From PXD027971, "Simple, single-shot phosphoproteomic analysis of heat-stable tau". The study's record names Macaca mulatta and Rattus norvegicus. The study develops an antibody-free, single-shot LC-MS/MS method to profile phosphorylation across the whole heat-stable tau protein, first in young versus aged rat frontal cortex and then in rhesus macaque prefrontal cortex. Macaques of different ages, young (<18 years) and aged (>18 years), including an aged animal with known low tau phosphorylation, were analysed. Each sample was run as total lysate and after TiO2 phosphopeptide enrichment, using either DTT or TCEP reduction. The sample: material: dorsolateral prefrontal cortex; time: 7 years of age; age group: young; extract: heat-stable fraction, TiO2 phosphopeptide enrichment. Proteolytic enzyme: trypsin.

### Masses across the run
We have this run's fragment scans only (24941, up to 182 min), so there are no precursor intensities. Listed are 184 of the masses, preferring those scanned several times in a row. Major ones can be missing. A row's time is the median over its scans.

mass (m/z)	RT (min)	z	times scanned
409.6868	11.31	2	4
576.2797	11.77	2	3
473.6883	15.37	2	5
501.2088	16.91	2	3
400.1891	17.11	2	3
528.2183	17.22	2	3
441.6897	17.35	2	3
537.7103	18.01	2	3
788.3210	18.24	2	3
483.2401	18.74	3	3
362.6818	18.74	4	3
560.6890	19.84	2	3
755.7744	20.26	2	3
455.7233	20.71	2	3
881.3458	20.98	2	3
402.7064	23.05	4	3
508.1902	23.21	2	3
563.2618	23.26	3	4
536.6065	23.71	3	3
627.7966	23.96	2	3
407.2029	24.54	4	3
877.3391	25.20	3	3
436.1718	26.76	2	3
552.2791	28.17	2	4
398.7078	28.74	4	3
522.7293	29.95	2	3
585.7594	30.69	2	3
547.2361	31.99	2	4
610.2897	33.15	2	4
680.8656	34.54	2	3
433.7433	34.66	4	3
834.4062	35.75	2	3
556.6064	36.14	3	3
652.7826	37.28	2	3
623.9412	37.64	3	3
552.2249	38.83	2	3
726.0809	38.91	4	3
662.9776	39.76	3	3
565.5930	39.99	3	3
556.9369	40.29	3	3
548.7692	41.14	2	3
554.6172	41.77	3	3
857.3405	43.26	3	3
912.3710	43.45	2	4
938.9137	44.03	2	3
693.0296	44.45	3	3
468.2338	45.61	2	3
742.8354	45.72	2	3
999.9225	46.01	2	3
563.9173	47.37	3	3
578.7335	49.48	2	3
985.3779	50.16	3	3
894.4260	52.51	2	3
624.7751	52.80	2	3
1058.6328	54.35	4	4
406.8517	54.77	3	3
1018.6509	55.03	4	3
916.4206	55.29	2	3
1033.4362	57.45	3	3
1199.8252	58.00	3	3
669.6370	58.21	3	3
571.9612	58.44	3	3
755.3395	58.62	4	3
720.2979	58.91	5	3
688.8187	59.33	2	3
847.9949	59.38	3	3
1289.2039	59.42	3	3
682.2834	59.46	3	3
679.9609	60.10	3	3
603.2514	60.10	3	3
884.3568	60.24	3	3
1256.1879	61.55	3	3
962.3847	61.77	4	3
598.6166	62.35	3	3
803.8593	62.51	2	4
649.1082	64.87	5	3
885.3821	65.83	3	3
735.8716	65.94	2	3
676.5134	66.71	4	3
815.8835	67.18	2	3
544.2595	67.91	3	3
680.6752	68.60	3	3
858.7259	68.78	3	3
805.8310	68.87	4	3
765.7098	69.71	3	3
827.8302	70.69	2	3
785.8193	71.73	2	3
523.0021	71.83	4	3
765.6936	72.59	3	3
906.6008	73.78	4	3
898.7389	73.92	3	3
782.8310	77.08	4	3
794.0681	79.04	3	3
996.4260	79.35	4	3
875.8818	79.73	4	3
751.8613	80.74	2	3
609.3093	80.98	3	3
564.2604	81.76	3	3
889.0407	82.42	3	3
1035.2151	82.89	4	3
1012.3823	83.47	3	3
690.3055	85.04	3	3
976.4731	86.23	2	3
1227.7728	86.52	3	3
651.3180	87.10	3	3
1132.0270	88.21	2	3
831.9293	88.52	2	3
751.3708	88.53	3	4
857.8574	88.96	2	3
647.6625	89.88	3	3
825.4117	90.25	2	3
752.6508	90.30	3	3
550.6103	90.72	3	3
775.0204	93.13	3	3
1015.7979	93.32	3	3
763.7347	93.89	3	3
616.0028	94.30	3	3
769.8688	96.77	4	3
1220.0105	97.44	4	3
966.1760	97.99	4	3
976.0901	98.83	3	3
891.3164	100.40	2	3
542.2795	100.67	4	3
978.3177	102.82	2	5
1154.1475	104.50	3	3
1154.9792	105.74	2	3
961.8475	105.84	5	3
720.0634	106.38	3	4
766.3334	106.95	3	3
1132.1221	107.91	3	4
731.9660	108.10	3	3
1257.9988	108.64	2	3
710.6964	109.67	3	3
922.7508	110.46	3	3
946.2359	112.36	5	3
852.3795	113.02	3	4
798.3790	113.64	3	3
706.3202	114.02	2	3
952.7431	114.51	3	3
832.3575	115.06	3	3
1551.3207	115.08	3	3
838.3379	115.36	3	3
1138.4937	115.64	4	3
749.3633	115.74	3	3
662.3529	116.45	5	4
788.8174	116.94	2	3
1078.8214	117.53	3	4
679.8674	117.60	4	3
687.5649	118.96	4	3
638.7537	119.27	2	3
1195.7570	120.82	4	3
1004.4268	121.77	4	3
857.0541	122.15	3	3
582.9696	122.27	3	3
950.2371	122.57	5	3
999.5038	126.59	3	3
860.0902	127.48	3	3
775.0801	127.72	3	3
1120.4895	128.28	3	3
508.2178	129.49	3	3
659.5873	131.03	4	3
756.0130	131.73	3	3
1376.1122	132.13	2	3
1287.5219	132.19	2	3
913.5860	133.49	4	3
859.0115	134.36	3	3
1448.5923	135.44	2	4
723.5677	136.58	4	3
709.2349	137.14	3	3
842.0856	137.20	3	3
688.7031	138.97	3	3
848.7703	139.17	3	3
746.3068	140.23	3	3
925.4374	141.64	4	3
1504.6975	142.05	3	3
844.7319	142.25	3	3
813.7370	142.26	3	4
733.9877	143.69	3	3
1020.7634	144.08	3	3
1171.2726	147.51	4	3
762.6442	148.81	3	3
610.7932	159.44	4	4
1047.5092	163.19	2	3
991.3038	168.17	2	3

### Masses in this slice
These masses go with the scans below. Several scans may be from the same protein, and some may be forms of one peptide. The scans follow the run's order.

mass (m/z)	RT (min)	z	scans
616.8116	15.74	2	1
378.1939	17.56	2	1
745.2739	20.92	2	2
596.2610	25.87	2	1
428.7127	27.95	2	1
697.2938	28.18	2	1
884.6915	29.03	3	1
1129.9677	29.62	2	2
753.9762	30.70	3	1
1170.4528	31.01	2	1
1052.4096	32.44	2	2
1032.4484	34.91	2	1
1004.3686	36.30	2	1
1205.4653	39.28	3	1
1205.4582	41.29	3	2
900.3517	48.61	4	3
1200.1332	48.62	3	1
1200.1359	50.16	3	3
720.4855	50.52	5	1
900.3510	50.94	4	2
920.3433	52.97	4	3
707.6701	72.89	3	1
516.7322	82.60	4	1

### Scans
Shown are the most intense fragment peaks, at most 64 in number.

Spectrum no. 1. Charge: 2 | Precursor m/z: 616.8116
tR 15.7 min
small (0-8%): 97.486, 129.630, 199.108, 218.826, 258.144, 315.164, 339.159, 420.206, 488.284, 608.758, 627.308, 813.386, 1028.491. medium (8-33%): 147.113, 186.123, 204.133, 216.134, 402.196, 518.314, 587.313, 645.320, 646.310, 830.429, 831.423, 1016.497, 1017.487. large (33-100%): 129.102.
Interpreted peaks: 147.113 y1, 204.133 y2, 420.206 y4, 645.320 y6, 830.429 y8, 1016.497 y10, 216.134 b2, 402.196 b4, 587.313 b6, 1028.491 b10, 129.102 y1-H2O, 186.123 y2-H2O, 315.164 y3-H2O, 627.308 y6-H2O, 199.108 b2-NH3
Potential peptides:
- SKGEGKPQSEGK with an M+1 precursor - high

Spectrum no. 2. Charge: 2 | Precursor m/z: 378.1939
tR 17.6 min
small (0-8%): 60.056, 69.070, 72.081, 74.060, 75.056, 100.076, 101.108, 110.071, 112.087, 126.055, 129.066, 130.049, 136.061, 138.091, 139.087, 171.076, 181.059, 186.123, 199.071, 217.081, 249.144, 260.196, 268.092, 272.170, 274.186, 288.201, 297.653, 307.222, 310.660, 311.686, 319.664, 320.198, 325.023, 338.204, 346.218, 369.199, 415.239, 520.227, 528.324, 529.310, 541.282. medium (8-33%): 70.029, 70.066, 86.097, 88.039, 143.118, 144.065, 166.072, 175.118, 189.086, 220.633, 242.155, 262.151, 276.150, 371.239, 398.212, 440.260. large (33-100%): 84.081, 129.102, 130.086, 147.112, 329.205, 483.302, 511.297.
Interpreted peaks: -
Potential peptides: none found

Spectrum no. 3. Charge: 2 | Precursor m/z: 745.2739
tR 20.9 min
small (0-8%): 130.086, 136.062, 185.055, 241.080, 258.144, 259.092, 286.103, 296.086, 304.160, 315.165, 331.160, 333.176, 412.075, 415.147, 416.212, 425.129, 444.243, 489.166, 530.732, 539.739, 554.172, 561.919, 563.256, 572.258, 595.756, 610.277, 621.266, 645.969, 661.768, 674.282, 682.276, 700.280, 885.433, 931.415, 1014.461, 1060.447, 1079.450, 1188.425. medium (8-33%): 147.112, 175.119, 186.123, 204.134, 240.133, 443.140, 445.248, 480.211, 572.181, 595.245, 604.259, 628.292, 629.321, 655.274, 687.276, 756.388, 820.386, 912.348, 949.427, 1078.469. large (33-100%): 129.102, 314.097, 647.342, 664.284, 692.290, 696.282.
Interpreted peaks: 147.112 y1, 204.134 y2, 333.176 y3, 480.211 y4, 692.290 y6, 820.386 y7, 949.427 y8, 1078.469 y9, 539.739 y9(2+), 604.259 y10(2+), 661.768 y11(2+), 412.075 b3, 129.102 y1-H2O, 130.086 y1-NH3, 186.123 y2-H2O, 315.165 y3-H2O, 416.212 y4-CH4SO, 628.292 y6-CH4SO, 674.282 y6-H2O, 756.388 y7-CH4SO, 885.433 y8-CH4SO, 931.415 y8-H2O, 530.732 y9-H2O(2+), 572.258 y10-CH4SO(2+), 185.055 b2-H3PO4, 314.097 b3-H3PO4, 443.140 b4-H3PO4, 572.181 b5-H3PO4, 700.280 b6-H3PO4, 912.348 b8-H3PO4, 1188.425 b10-H3PO4, 696.282 precursor-H3PO4(2+), 240.133 EK-H2O internal, 241.080 EE-H2O internal, 258.144 EK internal, 259.092 EE internal, 489.166 PDM(+15.99)E internal
Potential peptides:
- S(+79.97)DEEEKPDM(+15.99)EGK - very high

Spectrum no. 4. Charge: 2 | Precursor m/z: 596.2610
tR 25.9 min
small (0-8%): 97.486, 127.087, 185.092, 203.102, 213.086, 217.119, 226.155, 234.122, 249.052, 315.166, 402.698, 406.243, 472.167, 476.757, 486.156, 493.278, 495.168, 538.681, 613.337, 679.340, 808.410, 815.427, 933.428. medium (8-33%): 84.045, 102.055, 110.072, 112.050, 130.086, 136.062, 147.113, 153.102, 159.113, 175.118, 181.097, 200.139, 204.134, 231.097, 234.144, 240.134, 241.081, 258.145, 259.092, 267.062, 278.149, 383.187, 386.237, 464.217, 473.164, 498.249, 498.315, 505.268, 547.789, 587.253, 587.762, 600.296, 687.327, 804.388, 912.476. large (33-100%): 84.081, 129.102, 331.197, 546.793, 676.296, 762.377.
Interpreted peaks: 147.113 y1, 204.134 y2, 464.217 y4, 676.296 y6, 804.388 y7, 402.698 y7(2+), 933.428 y8, 259.092 b2, 129.102 y1-H2O, 130.086 y1-NH3, 315.166 y3-H2O, 241.081 b2-H2O, 102.055 a1, 231.097 a2, 587.253 precursor-H2O(2+), 84.045 imm E-H2O, 84.081 imm K-NH3
Potential peptides:
- EEEKPDMEGK - very high

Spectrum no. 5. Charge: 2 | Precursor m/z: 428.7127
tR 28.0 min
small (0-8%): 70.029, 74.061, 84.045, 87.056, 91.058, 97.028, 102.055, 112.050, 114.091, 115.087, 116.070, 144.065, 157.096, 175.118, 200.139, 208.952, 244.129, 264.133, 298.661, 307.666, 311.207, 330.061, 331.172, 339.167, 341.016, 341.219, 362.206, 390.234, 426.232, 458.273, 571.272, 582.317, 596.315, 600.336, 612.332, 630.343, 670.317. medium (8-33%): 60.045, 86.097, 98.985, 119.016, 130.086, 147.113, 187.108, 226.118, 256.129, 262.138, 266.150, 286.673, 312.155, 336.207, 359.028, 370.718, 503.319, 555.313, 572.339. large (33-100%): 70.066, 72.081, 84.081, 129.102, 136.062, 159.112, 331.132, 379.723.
Interpreted peaks: 147.113 y1, 262.138 y2, 390.234 y3, 503.319 y4, 670.317 y5, 187.108 b2, 129.102 y1-H2O, 130.086 y1-NH3, 244.129 y2-H2O, 572.339 y5-H3PO4, 286.673 y5-H3PO4(2+), 336.207 y6-H3PO4(2+), 256.129 b3-H3PO4, 612.332 b6-H3PO4, 60.045 a1, 159.112 a2, 379.723 precursor-H3PO4(2+), 72.081 imm V, 84.081 imm K-NH3, 86.097 imm L/I
Potential peptides:
- SVS(+79.97)LKDK - very high

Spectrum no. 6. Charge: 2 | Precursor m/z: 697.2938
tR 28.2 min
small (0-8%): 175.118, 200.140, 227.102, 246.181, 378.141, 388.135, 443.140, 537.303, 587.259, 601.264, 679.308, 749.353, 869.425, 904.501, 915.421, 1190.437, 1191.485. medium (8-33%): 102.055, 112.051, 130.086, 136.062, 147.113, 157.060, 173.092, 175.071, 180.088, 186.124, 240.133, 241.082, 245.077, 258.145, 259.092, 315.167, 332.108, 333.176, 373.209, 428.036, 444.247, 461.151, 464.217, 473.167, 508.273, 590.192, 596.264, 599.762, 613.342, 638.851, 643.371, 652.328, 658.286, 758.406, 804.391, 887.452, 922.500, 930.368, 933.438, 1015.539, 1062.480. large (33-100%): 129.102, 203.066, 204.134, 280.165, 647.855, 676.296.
Compared with scan 4, the neutral mass is about 202.07 Da heavier. The peaks in common include scan 4's y1, y2, y4, y6, y7 and y8. Moved by the same mass: that scan's b2 to 461.151 (b4 here).
Interpreted peaks: 147.113 y1, 204.134 y2, 333.176 y3, 464.217 y4, 676.296 y6, 804.391 y7, 933.438 y8, 1062.480 y9, 596.264 y10(2+), 203.066 b2, 332.108 b3, 461.151 b4, 590.192 b5, 930.368 b8, 129.102 y1-H2O, 130.086 y1-NH3, 186.124 y2-H2O, 315.167 y3-H2O, 658.286 y6-H2O, 915.421 y8-H2O, 587.259 y10-H2O(2+), 443.140 b4-H2O, 175.071 a2, 388.135 EEE internal, 473.167 PDME internal, 102.055 imm E
Potential peptides:
- SDEEEKPDMEGK - very high

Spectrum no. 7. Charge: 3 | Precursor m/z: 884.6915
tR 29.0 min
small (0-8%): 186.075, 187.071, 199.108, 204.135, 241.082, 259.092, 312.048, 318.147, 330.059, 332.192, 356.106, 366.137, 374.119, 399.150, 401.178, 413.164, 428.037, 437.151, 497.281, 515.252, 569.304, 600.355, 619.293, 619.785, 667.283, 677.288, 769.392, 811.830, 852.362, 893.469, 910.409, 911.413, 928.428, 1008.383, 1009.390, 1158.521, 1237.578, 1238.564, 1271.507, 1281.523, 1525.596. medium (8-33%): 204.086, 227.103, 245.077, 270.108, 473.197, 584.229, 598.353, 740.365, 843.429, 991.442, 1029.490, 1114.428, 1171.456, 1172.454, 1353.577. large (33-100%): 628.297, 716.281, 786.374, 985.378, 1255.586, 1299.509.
Interpreted peaks: 204.135 y2, 332.192 y3, 1353.577 y12, 677.288 y12(2+), 401.178 b3, 716.281 b6, 985.378 b9, 1114.428 b10, 1171.456 b11, 1299.509 b12, 1525.596 b14, 843.429 y8-H3PO4, 1029.490 y10-H3PO4, 515.252 y10-H3PO4(2+), 1255.586 y12-H3PO4, 628.297 y12-H3PO4(2+), 1271.507 a12, 187.071 EG internal, 199.108 EP-CO internal, 227.103 EP internal, 245.077 ED internal, 270.108 PGD internal, 356.106 EDE-H2O internal, 374.119 EDE internal, 399.150 EPGD internal, 413.164 EGEP internal, 584.229 PGDEGQ internal, 1172.454 b11 13C
Potential peptides:
- REDEGEPGDEGQPEGEGS(+79.97)QEKQGK - high

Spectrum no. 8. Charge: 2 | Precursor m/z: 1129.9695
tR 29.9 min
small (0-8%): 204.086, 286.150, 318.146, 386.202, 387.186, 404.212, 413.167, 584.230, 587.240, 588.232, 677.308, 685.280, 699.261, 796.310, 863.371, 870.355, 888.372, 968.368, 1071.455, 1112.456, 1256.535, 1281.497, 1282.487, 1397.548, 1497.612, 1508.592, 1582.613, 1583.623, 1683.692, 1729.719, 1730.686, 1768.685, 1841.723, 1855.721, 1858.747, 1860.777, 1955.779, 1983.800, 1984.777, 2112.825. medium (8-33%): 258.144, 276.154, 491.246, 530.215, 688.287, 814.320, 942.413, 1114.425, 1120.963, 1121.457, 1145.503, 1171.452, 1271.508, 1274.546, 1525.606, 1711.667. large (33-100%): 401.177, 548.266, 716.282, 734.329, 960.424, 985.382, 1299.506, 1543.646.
Relative to scan 7, this peptide measures about 393.13 Da lighter. The peaks in common include scan 7's b3, b6, b9, b10, b11, b12 and b14.
Interpreted peaks: 276.154 y2, 404.212 y3, 491.246 y4, 548.266 y5, 677.308 y6, 734.329 y7, 863.371 y8, 960.424 y9, 1145.503 y11, 1274.546 y12, 1543.646 y15, 1729.719 y17, 1858.747 y18, 286.150 b2, 401.177 b3, 530.215 b4, 587.240 b5, 716.282 b6, 870.355 b8, 985.382 b9, 1114.425 b10, 1171.452 b11, 1299.506 b12, 1525.606 b14, 1582.613 b15, 1711.667 b16, 1768.685 b17, 1855.721 b18, 2112.825 b20, 258.144 y2-H2O, 386.202 y3-H2O, 387.186 y3-NH3, 942.413 y9-H2O, 1071.455 y10-NH3, 1256.535 y12-H2O, 1841.723 y18-NH3, 1955.779 y19-H2O, 699.261 b6-NH3, 796.310 b7-NH3, 1281.497 b12-H2O, 1282.487 b12-NH3, 688.287 a6, 1271.508 a12, 1497.612 a14, 1120.963 precursor-H2O(2+), 1121.457 precursor-NH3(2+), 413.167 EGEP internal, 584.230 PGDEGQ internal, 1583.623 b15 13C
Potential peptides:
- REDEGEPGDEGQPEGEGSQEK - very high

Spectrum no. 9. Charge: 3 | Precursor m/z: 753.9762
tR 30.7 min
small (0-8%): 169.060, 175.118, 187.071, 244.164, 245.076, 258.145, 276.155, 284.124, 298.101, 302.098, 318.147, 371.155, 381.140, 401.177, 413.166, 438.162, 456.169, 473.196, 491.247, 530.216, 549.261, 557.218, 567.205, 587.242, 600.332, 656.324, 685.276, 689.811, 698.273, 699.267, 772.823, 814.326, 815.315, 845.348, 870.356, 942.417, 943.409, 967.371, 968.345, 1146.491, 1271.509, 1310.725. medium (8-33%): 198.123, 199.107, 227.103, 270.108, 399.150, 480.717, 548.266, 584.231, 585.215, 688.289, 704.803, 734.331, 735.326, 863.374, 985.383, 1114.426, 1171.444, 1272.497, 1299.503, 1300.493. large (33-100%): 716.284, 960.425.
Relative to scan 8, this peptide measures about 0.98 Da heavier. Recurring here: scan 8's b10, b11, y2, y4, y5, y7, y8 and y9. Moved by the same mass: scan 8's b12 to 1300.493, y11 to 1146.491.
Interpreted peaks: 276.155 y2, 491.247 y4, 548.266 y5, 734.331 y7, 863.374 y8, 960.425 y9, 480.717 y9(2+), 1146.491 y11, 772.823 y15(2+), 401.177 b3, 530.216 b4, 587.242 b5, 716.284 b6, 870.356 b8, 985.383 b9, 1114.426 b10, 1171.444 b11, 1300.493 b12, 258.145 y2-H2O, 942.417 y9-H2O, 698.273 b6-H2O, 967.371 b9-H2O, 688.289 a6, 1272.497 a12, 169.060 EG-H2O internal, 187.071 EG internal, 199.107 EP-CO internal, 227.103 EP internal, 245.076 ED internal, 270.108 PGD internal, 284.124 GEP internal, 302.098 DEG internal, 399.150 EPGD internal, 413.166 EGEP internal, 456.169 PGDEG internal, 557.218 PEGEGS internal, 585.215 PGDEGQ(+0.98) internal
Potential peptides:
- REDEGEPGDEGQ(+0.98)PEGEGSQEK - high
- REDEGEPGDEGQPEGEGSQEK with an M+1 precursor - very low
The 1 Da shift has two readings: isotope or deamidation.

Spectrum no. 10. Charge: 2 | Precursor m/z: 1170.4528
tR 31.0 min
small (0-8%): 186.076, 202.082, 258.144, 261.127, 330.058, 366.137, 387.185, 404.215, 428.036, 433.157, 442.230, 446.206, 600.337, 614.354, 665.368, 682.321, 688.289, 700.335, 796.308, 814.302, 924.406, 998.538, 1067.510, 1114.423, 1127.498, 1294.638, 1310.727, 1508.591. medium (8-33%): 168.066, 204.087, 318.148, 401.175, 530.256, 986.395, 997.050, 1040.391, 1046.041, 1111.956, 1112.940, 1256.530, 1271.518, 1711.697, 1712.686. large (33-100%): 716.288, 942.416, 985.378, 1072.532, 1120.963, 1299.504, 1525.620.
Interpreted peaks: 404.215 y3, 814.302 y7, 1040.391 y9, 401.175 b3, 716.288 b6, 985.378 b9, 1114.423 b10, 1299.504 b12, 1525.620 b14, 1711.697 b16, 258.144 y2-H2O, 387.185 y3-NH3, 530.256 y5-H3PO4, 942.416 y9-H3PO4, 1127.498 y11-H3PO4, 1256.530 y12-H3PO4, 796.308 b7-NH3, 1508.591 b14-NH3, 688.289 a6, 1271.518 a12, 1120.963 precursor-H3PO4(2+), 1712.686 b16 13C
Potential peptides:
- REDEGEPGDEGQPEGEGS(+79.97)QEK with an M+1 precursor - high

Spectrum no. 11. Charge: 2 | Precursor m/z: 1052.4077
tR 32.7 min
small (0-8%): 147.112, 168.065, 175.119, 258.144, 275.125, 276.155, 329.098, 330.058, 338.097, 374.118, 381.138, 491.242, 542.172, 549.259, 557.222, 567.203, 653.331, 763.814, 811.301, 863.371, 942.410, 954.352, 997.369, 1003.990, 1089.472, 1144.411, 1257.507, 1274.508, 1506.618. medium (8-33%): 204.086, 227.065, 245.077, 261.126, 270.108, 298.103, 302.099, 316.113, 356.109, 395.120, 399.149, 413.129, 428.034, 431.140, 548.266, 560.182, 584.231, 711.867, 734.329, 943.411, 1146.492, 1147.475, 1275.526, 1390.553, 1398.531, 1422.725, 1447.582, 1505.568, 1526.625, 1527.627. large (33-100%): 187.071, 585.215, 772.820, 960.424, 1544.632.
Compared with scan 9, this peptide measures about 156.11 Da lighter. Recurring here: scan 9's y2, y4, y5, y7, y8, y9, y11 and y15(2+). Shifted by that mass: scan 9's b3 to 245.077 (b2 here), b4 to 374.118 (b3 here), b5 to 431.140 (b4 here), b6 to 560.182 (b5 here).
Interpreted peaks: 147.112 y1, 276.155 y2, 491.242 y4, 548.266 y5, 734.329 y7, 863.371 y8, 960.424 y9, 1089.472 y10, 1146.492 y11, 1275.526 y12, 1390.553 y13, 1447.582 y14, 1544.632 y15, 772.820 y15(2+), 245.077 b2, 374.118 b3, 431.140 b4, 560.182 b5, 258.144 y2-H2O, 942.410 y9-H2O, 1526.625 y15-H2O, 763.814 y15-H2O(2+), 227.065 b2-H2O, 356.109 b3-H2O, 413.129 b4-H2O, 542.172 b5-H2O, 187.071 EG internal, 270.108 PGD internal, 298.103 EGE-H2O internal, 302.099 DEG internal, 316.113 EGE internal, 399.149 EPGD internal, 557.222 PEGEGS internal, 585.215 PGDEGQ(+0.98) internal, 1527.627 y15-H2O 13C
Potential peptides:
- EDEGEPGDEGQ(+0.98)PEGEGSQEK - very high

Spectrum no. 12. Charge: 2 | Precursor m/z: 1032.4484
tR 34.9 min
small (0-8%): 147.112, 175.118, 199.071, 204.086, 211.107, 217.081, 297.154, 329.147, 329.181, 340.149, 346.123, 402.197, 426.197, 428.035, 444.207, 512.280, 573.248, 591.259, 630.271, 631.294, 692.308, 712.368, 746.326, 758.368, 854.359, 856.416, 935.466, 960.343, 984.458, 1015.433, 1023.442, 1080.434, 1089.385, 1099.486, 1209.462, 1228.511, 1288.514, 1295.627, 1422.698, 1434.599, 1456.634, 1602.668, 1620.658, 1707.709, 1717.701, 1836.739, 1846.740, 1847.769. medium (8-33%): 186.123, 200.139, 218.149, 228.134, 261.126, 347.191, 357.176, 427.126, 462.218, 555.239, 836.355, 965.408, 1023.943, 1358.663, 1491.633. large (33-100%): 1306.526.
Interpreted peaks: 147.112 y1, 218.149 y2, 347.191 y3, 462.218 y4, 591.259 y5, 692.308 y6, 836.355 y8, 965.408 y9, 1080.434 y10, 1209.462 y11, 1306.526 y12, 1491.633 y14, 746.326 y14(2+), 1707.709 y16, 854.359 y16(2+), 1836.739 y17, 228.134 b2, 357.176 b3, 444.207 b4, 573.248 b5, 630.271 b6, 758.368 b7, 984.458 b9, 1099.486 b10, 1602.668 b15, 1717.701 b16, 1846.740 b17, 1288.514 y12-H2O, 211.107 b2-NH3, 340.149 b3-NH3, 426.197 b4-H2O, 555.239 b5-H2O, 200.139 a2, 329.181 a3, 1023.442 precursor-H2O(2+), 186.123 GK internal, 199.071 ES-H2O internal, 217.081 ES internal, 346.123 ESE internal, 402.197 SEGK internal, 1023.943 precursor-H2O(2+) 13C
Potential peptides:
- NLESEGKPEDEGSTEDEAK - very high

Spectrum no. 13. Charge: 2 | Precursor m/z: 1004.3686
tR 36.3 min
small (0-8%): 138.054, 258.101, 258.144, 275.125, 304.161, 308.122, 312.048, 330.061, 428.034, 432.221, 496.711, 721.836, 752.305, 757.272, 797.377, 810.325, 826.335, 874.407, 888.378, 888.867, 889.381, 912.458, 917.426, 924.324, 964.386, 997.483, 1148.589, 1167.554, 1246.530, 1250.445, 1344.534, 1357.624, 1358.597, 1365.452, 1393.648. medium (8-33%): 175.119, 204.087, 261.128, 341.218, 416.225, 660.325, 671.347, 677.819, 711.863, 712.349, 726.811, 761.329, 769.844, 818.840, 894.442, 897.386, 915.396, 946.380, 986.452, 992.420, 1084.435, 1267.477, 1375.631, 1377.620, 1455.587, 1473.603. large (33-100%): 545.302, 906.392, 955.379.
Interpreted peaks: 175.119 y1, 304.161 y2, 432.221 y3, 545.302 y4, 660.325 y5, 917.426 y7, 1084.435 y8, 726.811 y11(2+), 924.324 b8, 986.452 y8-H3PO4, 677.819 y11-H3PO4(2+), 761.329 y12-H3PO4(2+), 818.840 y13-H3PO4(2+), 826.335 b8-H3PO4, 1250.445 b11-H3PO4, 1365.452 b12-H3PO4, 955.379 precursor-H3PO4(2+)
Potential peptides:
- GTDDS(+79.97)PRDS(+79.97)QEDLQER - very high

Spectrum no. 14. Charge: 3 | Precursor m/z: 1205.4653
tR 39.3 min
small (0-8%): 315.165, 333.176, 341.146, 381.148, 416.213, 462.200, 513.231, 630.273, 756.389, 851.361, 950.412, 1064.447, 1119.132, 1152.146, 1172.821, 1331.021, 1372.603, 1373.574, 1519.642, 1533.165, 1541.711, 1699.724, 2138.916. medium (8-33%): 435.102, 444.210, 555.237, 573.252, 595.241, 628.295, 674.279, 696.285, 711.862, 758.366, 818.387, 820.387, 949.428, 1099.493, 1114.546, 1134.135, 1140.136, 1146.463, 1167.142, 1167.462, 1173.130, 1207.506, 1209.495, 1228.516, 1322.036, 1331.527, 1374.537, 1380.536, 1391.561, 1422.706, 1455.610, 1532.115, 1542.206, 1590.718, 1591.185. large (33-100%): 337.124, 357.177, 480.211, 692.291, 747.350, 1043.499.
Relative to scan 3, this peptide measures about 2124.84 Da heavier. Shared peaks include scan 3's y3, y4, y6, y7 and y8.
Interpreted peaks: 333.176 y3, 480.211 y4, 595.241 y5, 692.291 y6, 820.387 y7, 949.428 y8, 1207.506 y10, 357.177 b3, 444.210 b4, 573.252 b5, 630.273 b6, 758.366 b7, 1099.493 b10, 315.165 y3-H2O, 462.200 y4-H2O, 628.295 y6-CH4SO, 674.279 y6-H2O, 756.389 y7-CH4SO, 1391.561 y12-H3PO4, 696.285 y12-H3PO4(2+), 1519.642 y13-H3PO4, 555.237 b5-H2O, 1455.610 b14-H3PO4, 416.213 a4
Potential peptides:
- NLESEGKPEDEGST(+79.97)EDEAKS(+79.97)DEEEKPDM(+15.99)EGK - low
- NLESEGKPEDEGS(+79.97)TEDEAKS(+79.97)DEEEKPDM(+15.99)EGK - low
The doubt is over which residue is modified.

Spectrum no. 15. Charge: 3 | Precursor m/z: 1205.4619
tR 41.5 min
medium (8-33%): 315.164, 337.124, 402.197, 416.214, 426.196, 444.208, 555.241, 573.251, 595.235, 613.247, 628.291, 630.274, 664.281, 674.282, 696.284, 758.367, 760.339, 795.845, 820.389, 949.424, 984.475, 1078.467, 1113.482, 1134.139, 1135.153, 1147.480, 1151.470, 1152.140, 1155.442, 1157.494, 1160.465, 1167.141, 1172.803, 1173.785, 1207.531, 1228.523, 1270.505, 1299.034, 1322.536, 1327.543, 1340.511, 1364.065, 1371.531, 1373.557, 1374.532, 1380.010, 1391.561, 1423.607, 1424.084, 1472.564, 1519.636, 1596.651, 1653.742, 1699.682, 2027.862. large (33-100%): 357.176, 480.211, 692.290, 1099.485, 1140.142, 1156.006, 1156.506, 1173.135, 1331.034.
Relative to scan 3, this peptide measures about 2124.83 Da heavier. Shared peaks include scan 3's y4, y6, y7, y8 and y9.
Interpreted peaks: 480.211 y4, 595.235 y5, 692.290 y6, 820.389 y7, 949.424 y8, 1078.467 y9, 1322.536 y11, 357.176 b3, 444.208 b4, 573.251 b5, 630.274 b6, 758.367 b7, 984.475 b9, 1099.485 b10, 1228.523 b11, 315.164 y3-H2O, 628.291 y6-CH4SO, 674.282 y6-H2O, 1391.561 y12-H3PO4, 696.284 y12-H3PO4(2+), 1519.636 y13-H3PO4, 760.339 y13-H3PO4(2+), 795.845 y14-H3PO4(2+), 1380.010 y24-H3PO4(2+), 1472.564 y26-H3PO4(2+), 426.196 b4-H2O, 555.241 b5-H2O, 613.247 b6-NH3, 1699.682 b16-H3PO4, 2027.862 b19-H3PO4, 1155.442 b21-H3PO4(2+), 416.214 a4, 1172.803 precursor-H3PO4(3+), 402.197 SEGK internal, 1173.135 precursor-H3PO4(3+) 13C
Potential peptides:
- NLESEGKPEDEGS(+79.97)TEDEAKS(+79.97)DEEEKPDM(+15.99)EGK - moderate
- NLESEGKPEDEGST(+79.97)EDEAKS(+79.97)DEEEKPDM(+15.99)EGK - very low
The doubt is over which residue is modified.

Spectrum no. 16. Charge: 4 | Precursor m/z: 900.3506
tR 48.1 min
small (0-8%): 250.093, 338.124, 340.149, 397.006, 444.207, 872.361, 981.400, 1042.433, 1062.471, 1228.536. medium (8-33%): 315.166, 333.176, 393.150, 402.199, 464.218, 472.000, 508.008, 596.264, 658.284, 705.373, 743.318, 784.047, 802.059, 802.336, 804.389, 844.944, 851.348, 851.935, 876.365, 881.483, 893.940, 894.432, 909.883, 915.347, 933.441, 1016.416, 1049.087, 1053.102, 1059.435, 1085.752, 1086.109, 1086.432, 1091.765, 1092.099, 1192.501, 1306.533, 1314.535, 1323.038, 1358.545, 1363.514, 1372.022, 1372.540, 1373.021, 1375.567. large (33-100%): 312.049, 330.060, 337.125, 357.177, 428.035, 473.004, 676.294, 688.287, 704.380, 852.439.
Relative to scan 6, the neutral mass is about 2204.80 Da heavier. The peaks in common include scan 6's y3, y4, y6, y7, y8, y9 and y10(2+).
Interpreted peaks: 333.176 y3, 464.218 y4, 676.294 y6, 804.389 y7, 933.441 y8, 1062.471 y9, 596.264 y10(2+), 1306.533 y11, 357.177 b3, 444.207 b4, 1228.536 b11, 315.166 y3-H2O, 658.284 y6-H2O, 1375.567 y12-H3PO4, 688.287 y12-H3PO4(2+), 909.883 y16-H3PO4(2+), 1372.022 y24-H3PO4(2+), 340.149 b3-NH3, 402.199 SEGK internal
Potential peptides:
- NLESEGKPEDEGS(+79.97)TEDEAKS(+79.97)DEEEKPDMEGK - low
- NLESEGKPEDEGST(+79.97)EDEAKS(+79.97)DEEEKPDMEGK - very low
The doubt is over which residue is modified.

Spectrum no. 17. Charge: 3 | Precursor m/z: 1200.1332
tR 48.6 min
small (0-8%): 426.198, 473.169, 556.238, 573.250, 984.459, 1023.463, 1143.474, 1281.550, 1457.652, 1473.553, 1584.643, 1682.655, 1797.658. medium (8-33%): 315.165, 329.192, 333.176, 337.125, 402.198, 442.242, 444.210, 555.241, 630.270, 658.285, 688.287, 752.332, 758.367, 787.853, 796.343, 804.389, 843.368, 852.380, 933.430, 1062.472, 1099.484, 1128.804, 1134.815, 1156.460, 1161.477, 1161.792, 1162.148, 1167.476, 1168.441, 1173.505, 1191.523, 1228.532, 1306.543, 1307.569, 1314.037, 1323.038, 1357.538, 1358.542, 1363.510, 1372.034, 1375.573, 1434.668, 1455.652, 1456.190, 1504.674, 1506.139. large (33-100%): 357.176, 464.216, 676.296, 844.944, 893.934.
Compared with scan 12, the neutral mass is about 1534.50 Da heavier. The peaks in common include scan 12's b3, b4, b5, b6, b7, b9 and b10.
Interpreted peaks: 333.176 y3, 464.216 y4, 676.296 y6, 804.389 y7, 933.430 y8, 1062.472 y9, 1191.523 y10, 1306.543 y11, 1473.553 y12, 357.176 b3, 444.210 b4, 573.250 b5, 630.270 b6, 758.367 b7, 984.459 b9, 1099.484 b10, 1228.532 b11, 1682.655 b15, 1797.658 b16, 315.165 y3-H2O, 658.285 y6-H2O, 1173.505 y10-H2O, 1375.573 y12-H3PO4, 688.287 y12-H3PO4(2+), 752.332 y13-H3PO4(2+), 787.853 y14-H3PO4(2+), 852.380 y15-H3PO4(2+), 1372.034 y24-H3PO4(2+), 426.198 b4-H2O, 555.241 b5-H2O, 1167.476 precursor-H3PO4(3+), 402.198 SEGK internal, 473.169 PDME internal
Potential peptides:
- NLESEGKPEDEGS(+79.97)TEDEAKS(+79.97)DEEEKPDMEGK - moderate
- NLESEGKPEDEGST(+79.97)EDEAKS(+79.97)DEEEKPDMEGK - very low
The doubt is over which residue is modified.

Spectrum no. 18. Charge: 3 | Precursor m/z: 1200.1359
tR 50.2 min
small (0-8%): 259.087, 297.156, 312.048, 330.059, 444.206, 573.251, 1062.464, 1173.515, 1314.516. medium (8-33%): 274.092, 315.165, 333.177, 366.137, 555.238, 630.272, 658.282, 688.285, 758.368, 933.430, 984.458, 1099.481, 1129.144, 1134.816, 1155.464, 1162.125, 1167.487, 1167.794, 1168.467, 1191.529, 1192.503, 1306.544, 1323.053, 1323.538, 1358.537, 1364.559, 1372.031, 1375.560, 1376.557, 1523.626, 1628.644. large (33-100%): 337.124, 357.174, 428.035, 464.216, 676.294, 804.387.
Compared with scan 12, the neutral mass is about 1534.50 Da heavier. Shared peaks include that scan's b3, b4, b5, b6, b7, b9 and b10.
Interpreted peaks: 333.177 y3, 464.216 y4, 676.294 y6, 804.387 y7, 933.430 y8, 1062.464 y9, 1191.529 y10, 1306.544 y11, 357.174 b3, 444.206 b4, 573.251 b5, 630.272 b6, 758.368 b7, 984.458 b9, 1099.481 b10, 315.165 y3-H2O, 658.282 y6-H2O, 1173.515 y10-H2O, 1375.560 y12-H3PO4, 688.285 y12-H3PO4(2+), 1372.031 y24-H3PO4(2+), 555.238 b5-H2O, 1376.557 y12-H3PO4 13C
Potential peptides:
- NLESEGKPEDEGS(+79.97)TEDEAKS(+79.97)DEEEKPDMEGK - moderate
- NLESEGKPEDEGST(+79.97)EDEAKS(+79.97)DEEEKPDMEGK - very low
The doubt is over which residue is modified.

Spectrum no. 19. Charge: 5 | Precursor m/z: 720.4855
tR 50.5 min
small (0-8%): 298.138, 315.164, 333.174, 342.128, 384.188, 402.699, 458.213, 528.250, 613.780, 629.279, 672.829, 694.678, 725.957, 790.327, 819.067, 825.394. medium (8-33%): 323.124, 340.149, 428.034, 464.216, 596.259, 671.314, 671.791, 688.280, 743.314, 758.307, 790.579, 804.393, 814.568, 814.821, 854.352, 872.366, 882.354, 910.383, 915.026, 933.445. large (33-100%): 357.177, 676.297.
Interpreted peaks: 333.174 y3, 464.216 y4, 676.297 y6, 804.393 y7, 402.699 y7(2+), 933.445 y8, 596.259 y10(2+), 357.177 b3, 315.164 y3-H2O, 458.213 y8-H2O(2+), 688.280 y12-H3PO4(2+), 340.149 b3-NH3, 342.128 PED internal
Potential peptides:
- NLESEGKPEDEGS(+79.97)TEDEAKS(+79.97)DEEEKPDMEGK - low
- NLESEGKPEDEGST(+79.97)EDEAKS(+79.97)DEEEKPDMEGK - very low
- NLES(+79.97)EGKPEDEGSTEDEAKS(+79.97)DEEEKPDMEGK - very low
- NLESEGKPEDEGS(+79.97)T(+79.97)EDEAKSDEEEKPDMEGK - very low
The doubt is over which residue is modified.

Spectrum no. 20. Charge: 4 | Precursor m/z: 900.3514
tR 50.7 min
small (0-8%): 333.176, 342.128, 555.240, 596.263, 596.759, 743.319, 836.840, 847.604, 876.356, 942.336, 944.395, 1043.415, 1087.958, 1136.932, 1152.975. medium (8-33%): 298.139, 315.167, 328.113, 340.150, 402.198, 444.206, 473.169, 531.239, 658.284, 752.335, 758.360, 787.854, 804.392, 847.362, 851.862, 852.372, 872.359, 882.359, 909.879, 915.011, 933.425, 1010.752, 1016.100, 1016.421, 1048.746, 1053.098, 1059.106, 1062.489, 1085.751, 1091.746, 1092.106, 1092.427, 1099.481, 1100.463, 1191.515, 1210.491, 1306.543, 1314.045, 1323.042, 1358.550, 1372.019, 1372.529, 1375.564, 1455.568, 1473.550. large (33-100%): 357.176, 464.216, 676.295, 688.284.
Compared with scan 12, this peptide measures about 1534.49 Da heavier. The peaks in common include scan 12's b3, b4, b7 and b10.
Interpreted peaks: 333.176 y3, 464.216 y4, 676.295 y6, 804.392 y7, 933.425 y8, 1191.515 y10, 596.263 y10(2+), 1306.543 y11, 1473.550 y12, 836.840 y14(2+), 357.176 b3, 444.206 b4, 758.360 b7, 1099.481 b10, 315.167 y3-H2O, 658.284 y6-H2O, 1375.564 y12-H3PO4, 688.284 y12-H3PO4(2+), 752.335 y13-H3PO4(2+), 787.854 y14-H3PO4(2+), 852.372 y15-H3PO4(2+), 909.879 y16-H3PO4(2+), 1136.932 y20-H3PO4(2+), 1372.019 y24-H3PO4(2+), 340.150 b3-NH3, 555.240 b5-H2O, 342.128 PED internal, 402.198 SEGK internal, 473.169 PDME internal, 596.759 y10(2+) 13C, 1372.529 y24-H3PO4(2+) 13C
Potential peptides:
- NLESEGKPEDEGS(+79.97)TEDEAKS(+79.97)DEEEKPDMEGK - moderate
- NLESEGKPEDEGST(+79.97)EDEAKS(+79.97)DEEEKPDMEGK - very low
The doubt is over which residue is modified.

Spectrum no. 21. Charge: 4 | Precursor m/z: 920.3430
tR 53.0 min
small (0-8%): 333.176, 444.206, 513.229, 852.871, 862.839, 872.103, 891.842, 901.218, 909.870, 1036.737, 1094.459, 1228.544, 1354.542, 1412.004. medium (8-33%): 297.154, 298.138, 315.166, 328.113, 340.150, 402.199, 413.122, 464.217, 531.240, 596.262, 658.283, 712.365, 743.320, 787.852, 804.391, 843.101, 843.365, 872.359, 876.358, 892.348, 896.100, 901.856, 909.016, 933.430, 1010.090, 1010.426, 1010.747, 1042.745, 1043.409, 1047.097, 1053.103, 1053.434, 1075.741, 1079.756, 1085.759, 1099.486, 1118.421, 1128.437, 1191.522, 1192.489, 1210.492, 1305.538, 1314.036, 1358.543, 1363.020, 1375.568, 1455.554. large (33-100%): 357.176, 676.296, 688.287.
Against scan 12, this peptide measures about 1614.46 Da heavier. The peaks in common include scan 12's b3, b4 and b10.
Interpreted peaks: 333.176 y3, 464.217 y4, 676.296 y6, 804.391 y7, 933.430 y8, 1191.522 y10, 596.262 y10(2+), 357.176 b3, 444.206 b4, 1099.486 b10, 315.166 y3-H2O, 658.283 y6-H2O, 1375.568 y12-H3PO4, 688.287 y12-H3PO4(2+), 787.852 y14-H3PO4(2+), 892.348 y15-H2O(2+), 1412.004 y24-H3PO4(2+), 340.150 b3-NH3, 402.199 SEGK internal
Potential peptides:
- NLESEGKPEDEGS(+79.97)T(+79.97)EDEAKS(+79.97)DEEEKPDMEGK - moderate

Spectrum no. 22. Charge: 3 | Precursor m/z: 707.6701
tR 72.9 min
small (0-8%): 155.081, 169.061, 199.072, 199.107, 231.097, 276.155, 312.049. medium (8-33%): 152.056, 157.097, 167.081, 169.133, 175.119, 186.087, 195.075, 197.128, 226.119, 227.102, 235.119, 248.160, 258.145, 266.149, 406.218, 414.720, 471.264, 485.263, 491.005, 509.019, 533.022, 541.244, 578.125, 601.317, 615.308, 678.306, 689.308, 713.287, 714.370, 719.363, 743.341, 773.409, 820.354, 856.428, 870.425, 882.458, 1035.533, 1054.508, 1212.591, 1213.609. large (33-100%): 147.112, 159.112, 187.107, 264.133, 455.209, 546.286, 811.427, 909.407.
Interpreted peaks: 147.112 y1, 546.286 y5, 713.287 y6, 909.407 y8, 455.209 y8(2+), 186.087 b2, 743.341 b6, 856.428 b7, 485.263 b8(2+), 1212.591 b11, 258.145 y2-NH3, 615.308 y6-H3PO4, 714.370 y7-H3PO4, 811.427 y8-H3PO4, 406.218 y8-H3PO4(2+), 882.458 y9-H3PO4, 1054.508 y11-H3PO4, 169.061 b2-NH3, 169.133 PV-CO internal, 197.128 PV internal
Potential peptides:
- GQEHKYLLGDAPVS(+79.97)PSSQK - very high

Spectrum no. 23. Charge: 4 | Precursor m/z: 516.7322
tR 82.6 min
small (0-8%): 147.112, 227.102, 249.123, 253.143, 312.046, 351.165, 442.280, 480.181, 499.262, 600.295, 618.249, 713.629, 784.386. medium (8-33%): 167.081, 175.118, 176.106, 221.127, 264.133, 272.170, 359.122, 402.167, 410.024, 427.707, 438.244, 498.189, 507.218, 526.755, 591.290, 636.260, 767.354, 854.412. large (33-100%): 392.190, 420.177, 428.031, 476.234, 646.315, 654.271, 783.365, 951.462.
Interpreted peaks: 175.118 y1, 646.315 y5, 783.365 y6, 392.190 y6(2+), 854.412 y7, 427.707 y7(2+), 951.462 y8, 476.234 y8(2+), 526.755 y9(2+), 600.295 y10(2+), 499.262 y4-H2O, 591.290 y10-H2O(2+), 167.081 b2-H3PO4, 264.133 b3-H3PO4, 351.165 b4-H3PO4, 654.271 b7-H3PO4, 767.354 b8-H3PO4, 221.127 FT-CO internal, 249.123 FT internal
Potential peptides:
- S(+79.97)PPSSSEIFTPAHEENVR - high

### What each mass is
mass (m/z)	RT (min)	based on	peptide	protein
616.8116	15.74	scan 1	SKGEGKPQSEGK with an M+1 precursor	TCEAL5
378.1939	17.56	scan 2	unassigned	-
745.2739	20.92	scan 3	S(+79.97)DEEEKPDM(+15.99)EGK	TCEAL5
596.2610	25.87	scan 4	EEEKPDMEGK	TCEAL5
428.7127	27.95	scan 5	SVS(+79.97)LKDK	Grin2b
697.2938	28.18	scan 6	SDEEEKPDMEGK	TCEAL5
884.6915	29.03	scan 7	REDEGEPGDEGQPEGEGS(+79.97)QEKQGK	TCEAL5
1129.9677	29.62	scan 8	REDEGEPGDEGQPEGEGSQEK	TCEAL5
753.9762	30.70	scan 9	REDEGEPGDEGQ(+0.98)PEGEGSQEK	TCEAL5
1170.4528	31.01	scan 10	REDEGEPGDEGQPEGEGS(+79.97)QEK with an M+1 precursor	TCEAL5
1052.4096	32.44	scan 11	EDEGEPGDEGQ(+0.98)PEGEGSQEK	TCEAL5
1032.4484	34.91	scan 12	NLESEGKPEDEGSTEDEAK	TCEAL5
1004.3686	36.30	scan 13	GTDDS(+79.97)PRDS(+79.97)QEDLQER	TCEAL5
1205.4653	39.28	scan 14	NLESEGKPEDEGST(+79.97)EDEAKS(+79.97)DEEEKPDM(+15.99)EGK (site uncertain)	TCEAL5
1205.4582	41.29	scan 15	NLESEGKPEDEGS(+79.97)TEDEAKS(+79.97)DEEEKPDM(+15.99)EGK (site uncertain)	TCEAL5
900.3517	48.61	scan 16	NLESEGKPEDEGS(+79.97)TEDEAKS(+79.97)DEEEKPDMEGK (site uncertain)	TCEAL5
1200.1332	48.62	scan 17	NLESEGKPEDEGS(+79.97)TEDEAKS(+79.97)DEEEKPDMEGK (site uncertain)	TCEAL5
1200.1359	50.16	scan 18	NLESEGKPEDEGS(+79.97)TEDEAKS(+79.97)DEEEKPDMEGK (site uncertain)	TCEAL5
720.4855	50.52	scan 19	NLESEGKPEDEGS(+79.97)TEDEAKS(+79.97)DEEEKPDMEGK (only a guess)	TCEAL5, if the peptide is right
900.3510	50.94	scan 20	NLESEGKPEDEGS(+79.97)TEDEAKS(+79.97)DEEEKPDMEGK (site uncertain)	TCEAL5
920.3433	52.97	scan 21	NLESEGKPEDEGS(+79.97)T(+79.97)EDEAKS(+79.97)DEEEKPDMEGK (uncertain)	TCEAL5, if the peptide is right
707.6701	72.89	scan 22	GQEHKYLLGDAPVS(+79.97)PSSQK	TERF2IP
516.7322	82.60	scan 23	S(+79.97)PPSSSEIFTPAHEENVR	Protein FAM195B (G7NHA3)

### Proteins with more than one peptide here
- Scans 1, 3, 4, 6, 7, 8, 9, 10, 11, 12, 13, 14, 15, 16, 17, 18 and 20: 9 peptides of Transcription elongation factor A like 5 (TCEAL5, F6XD25). These scans cover residues 17-47, 54-89 and 123-138 of its 206 residues. Scans 19 and 21 may belong here too.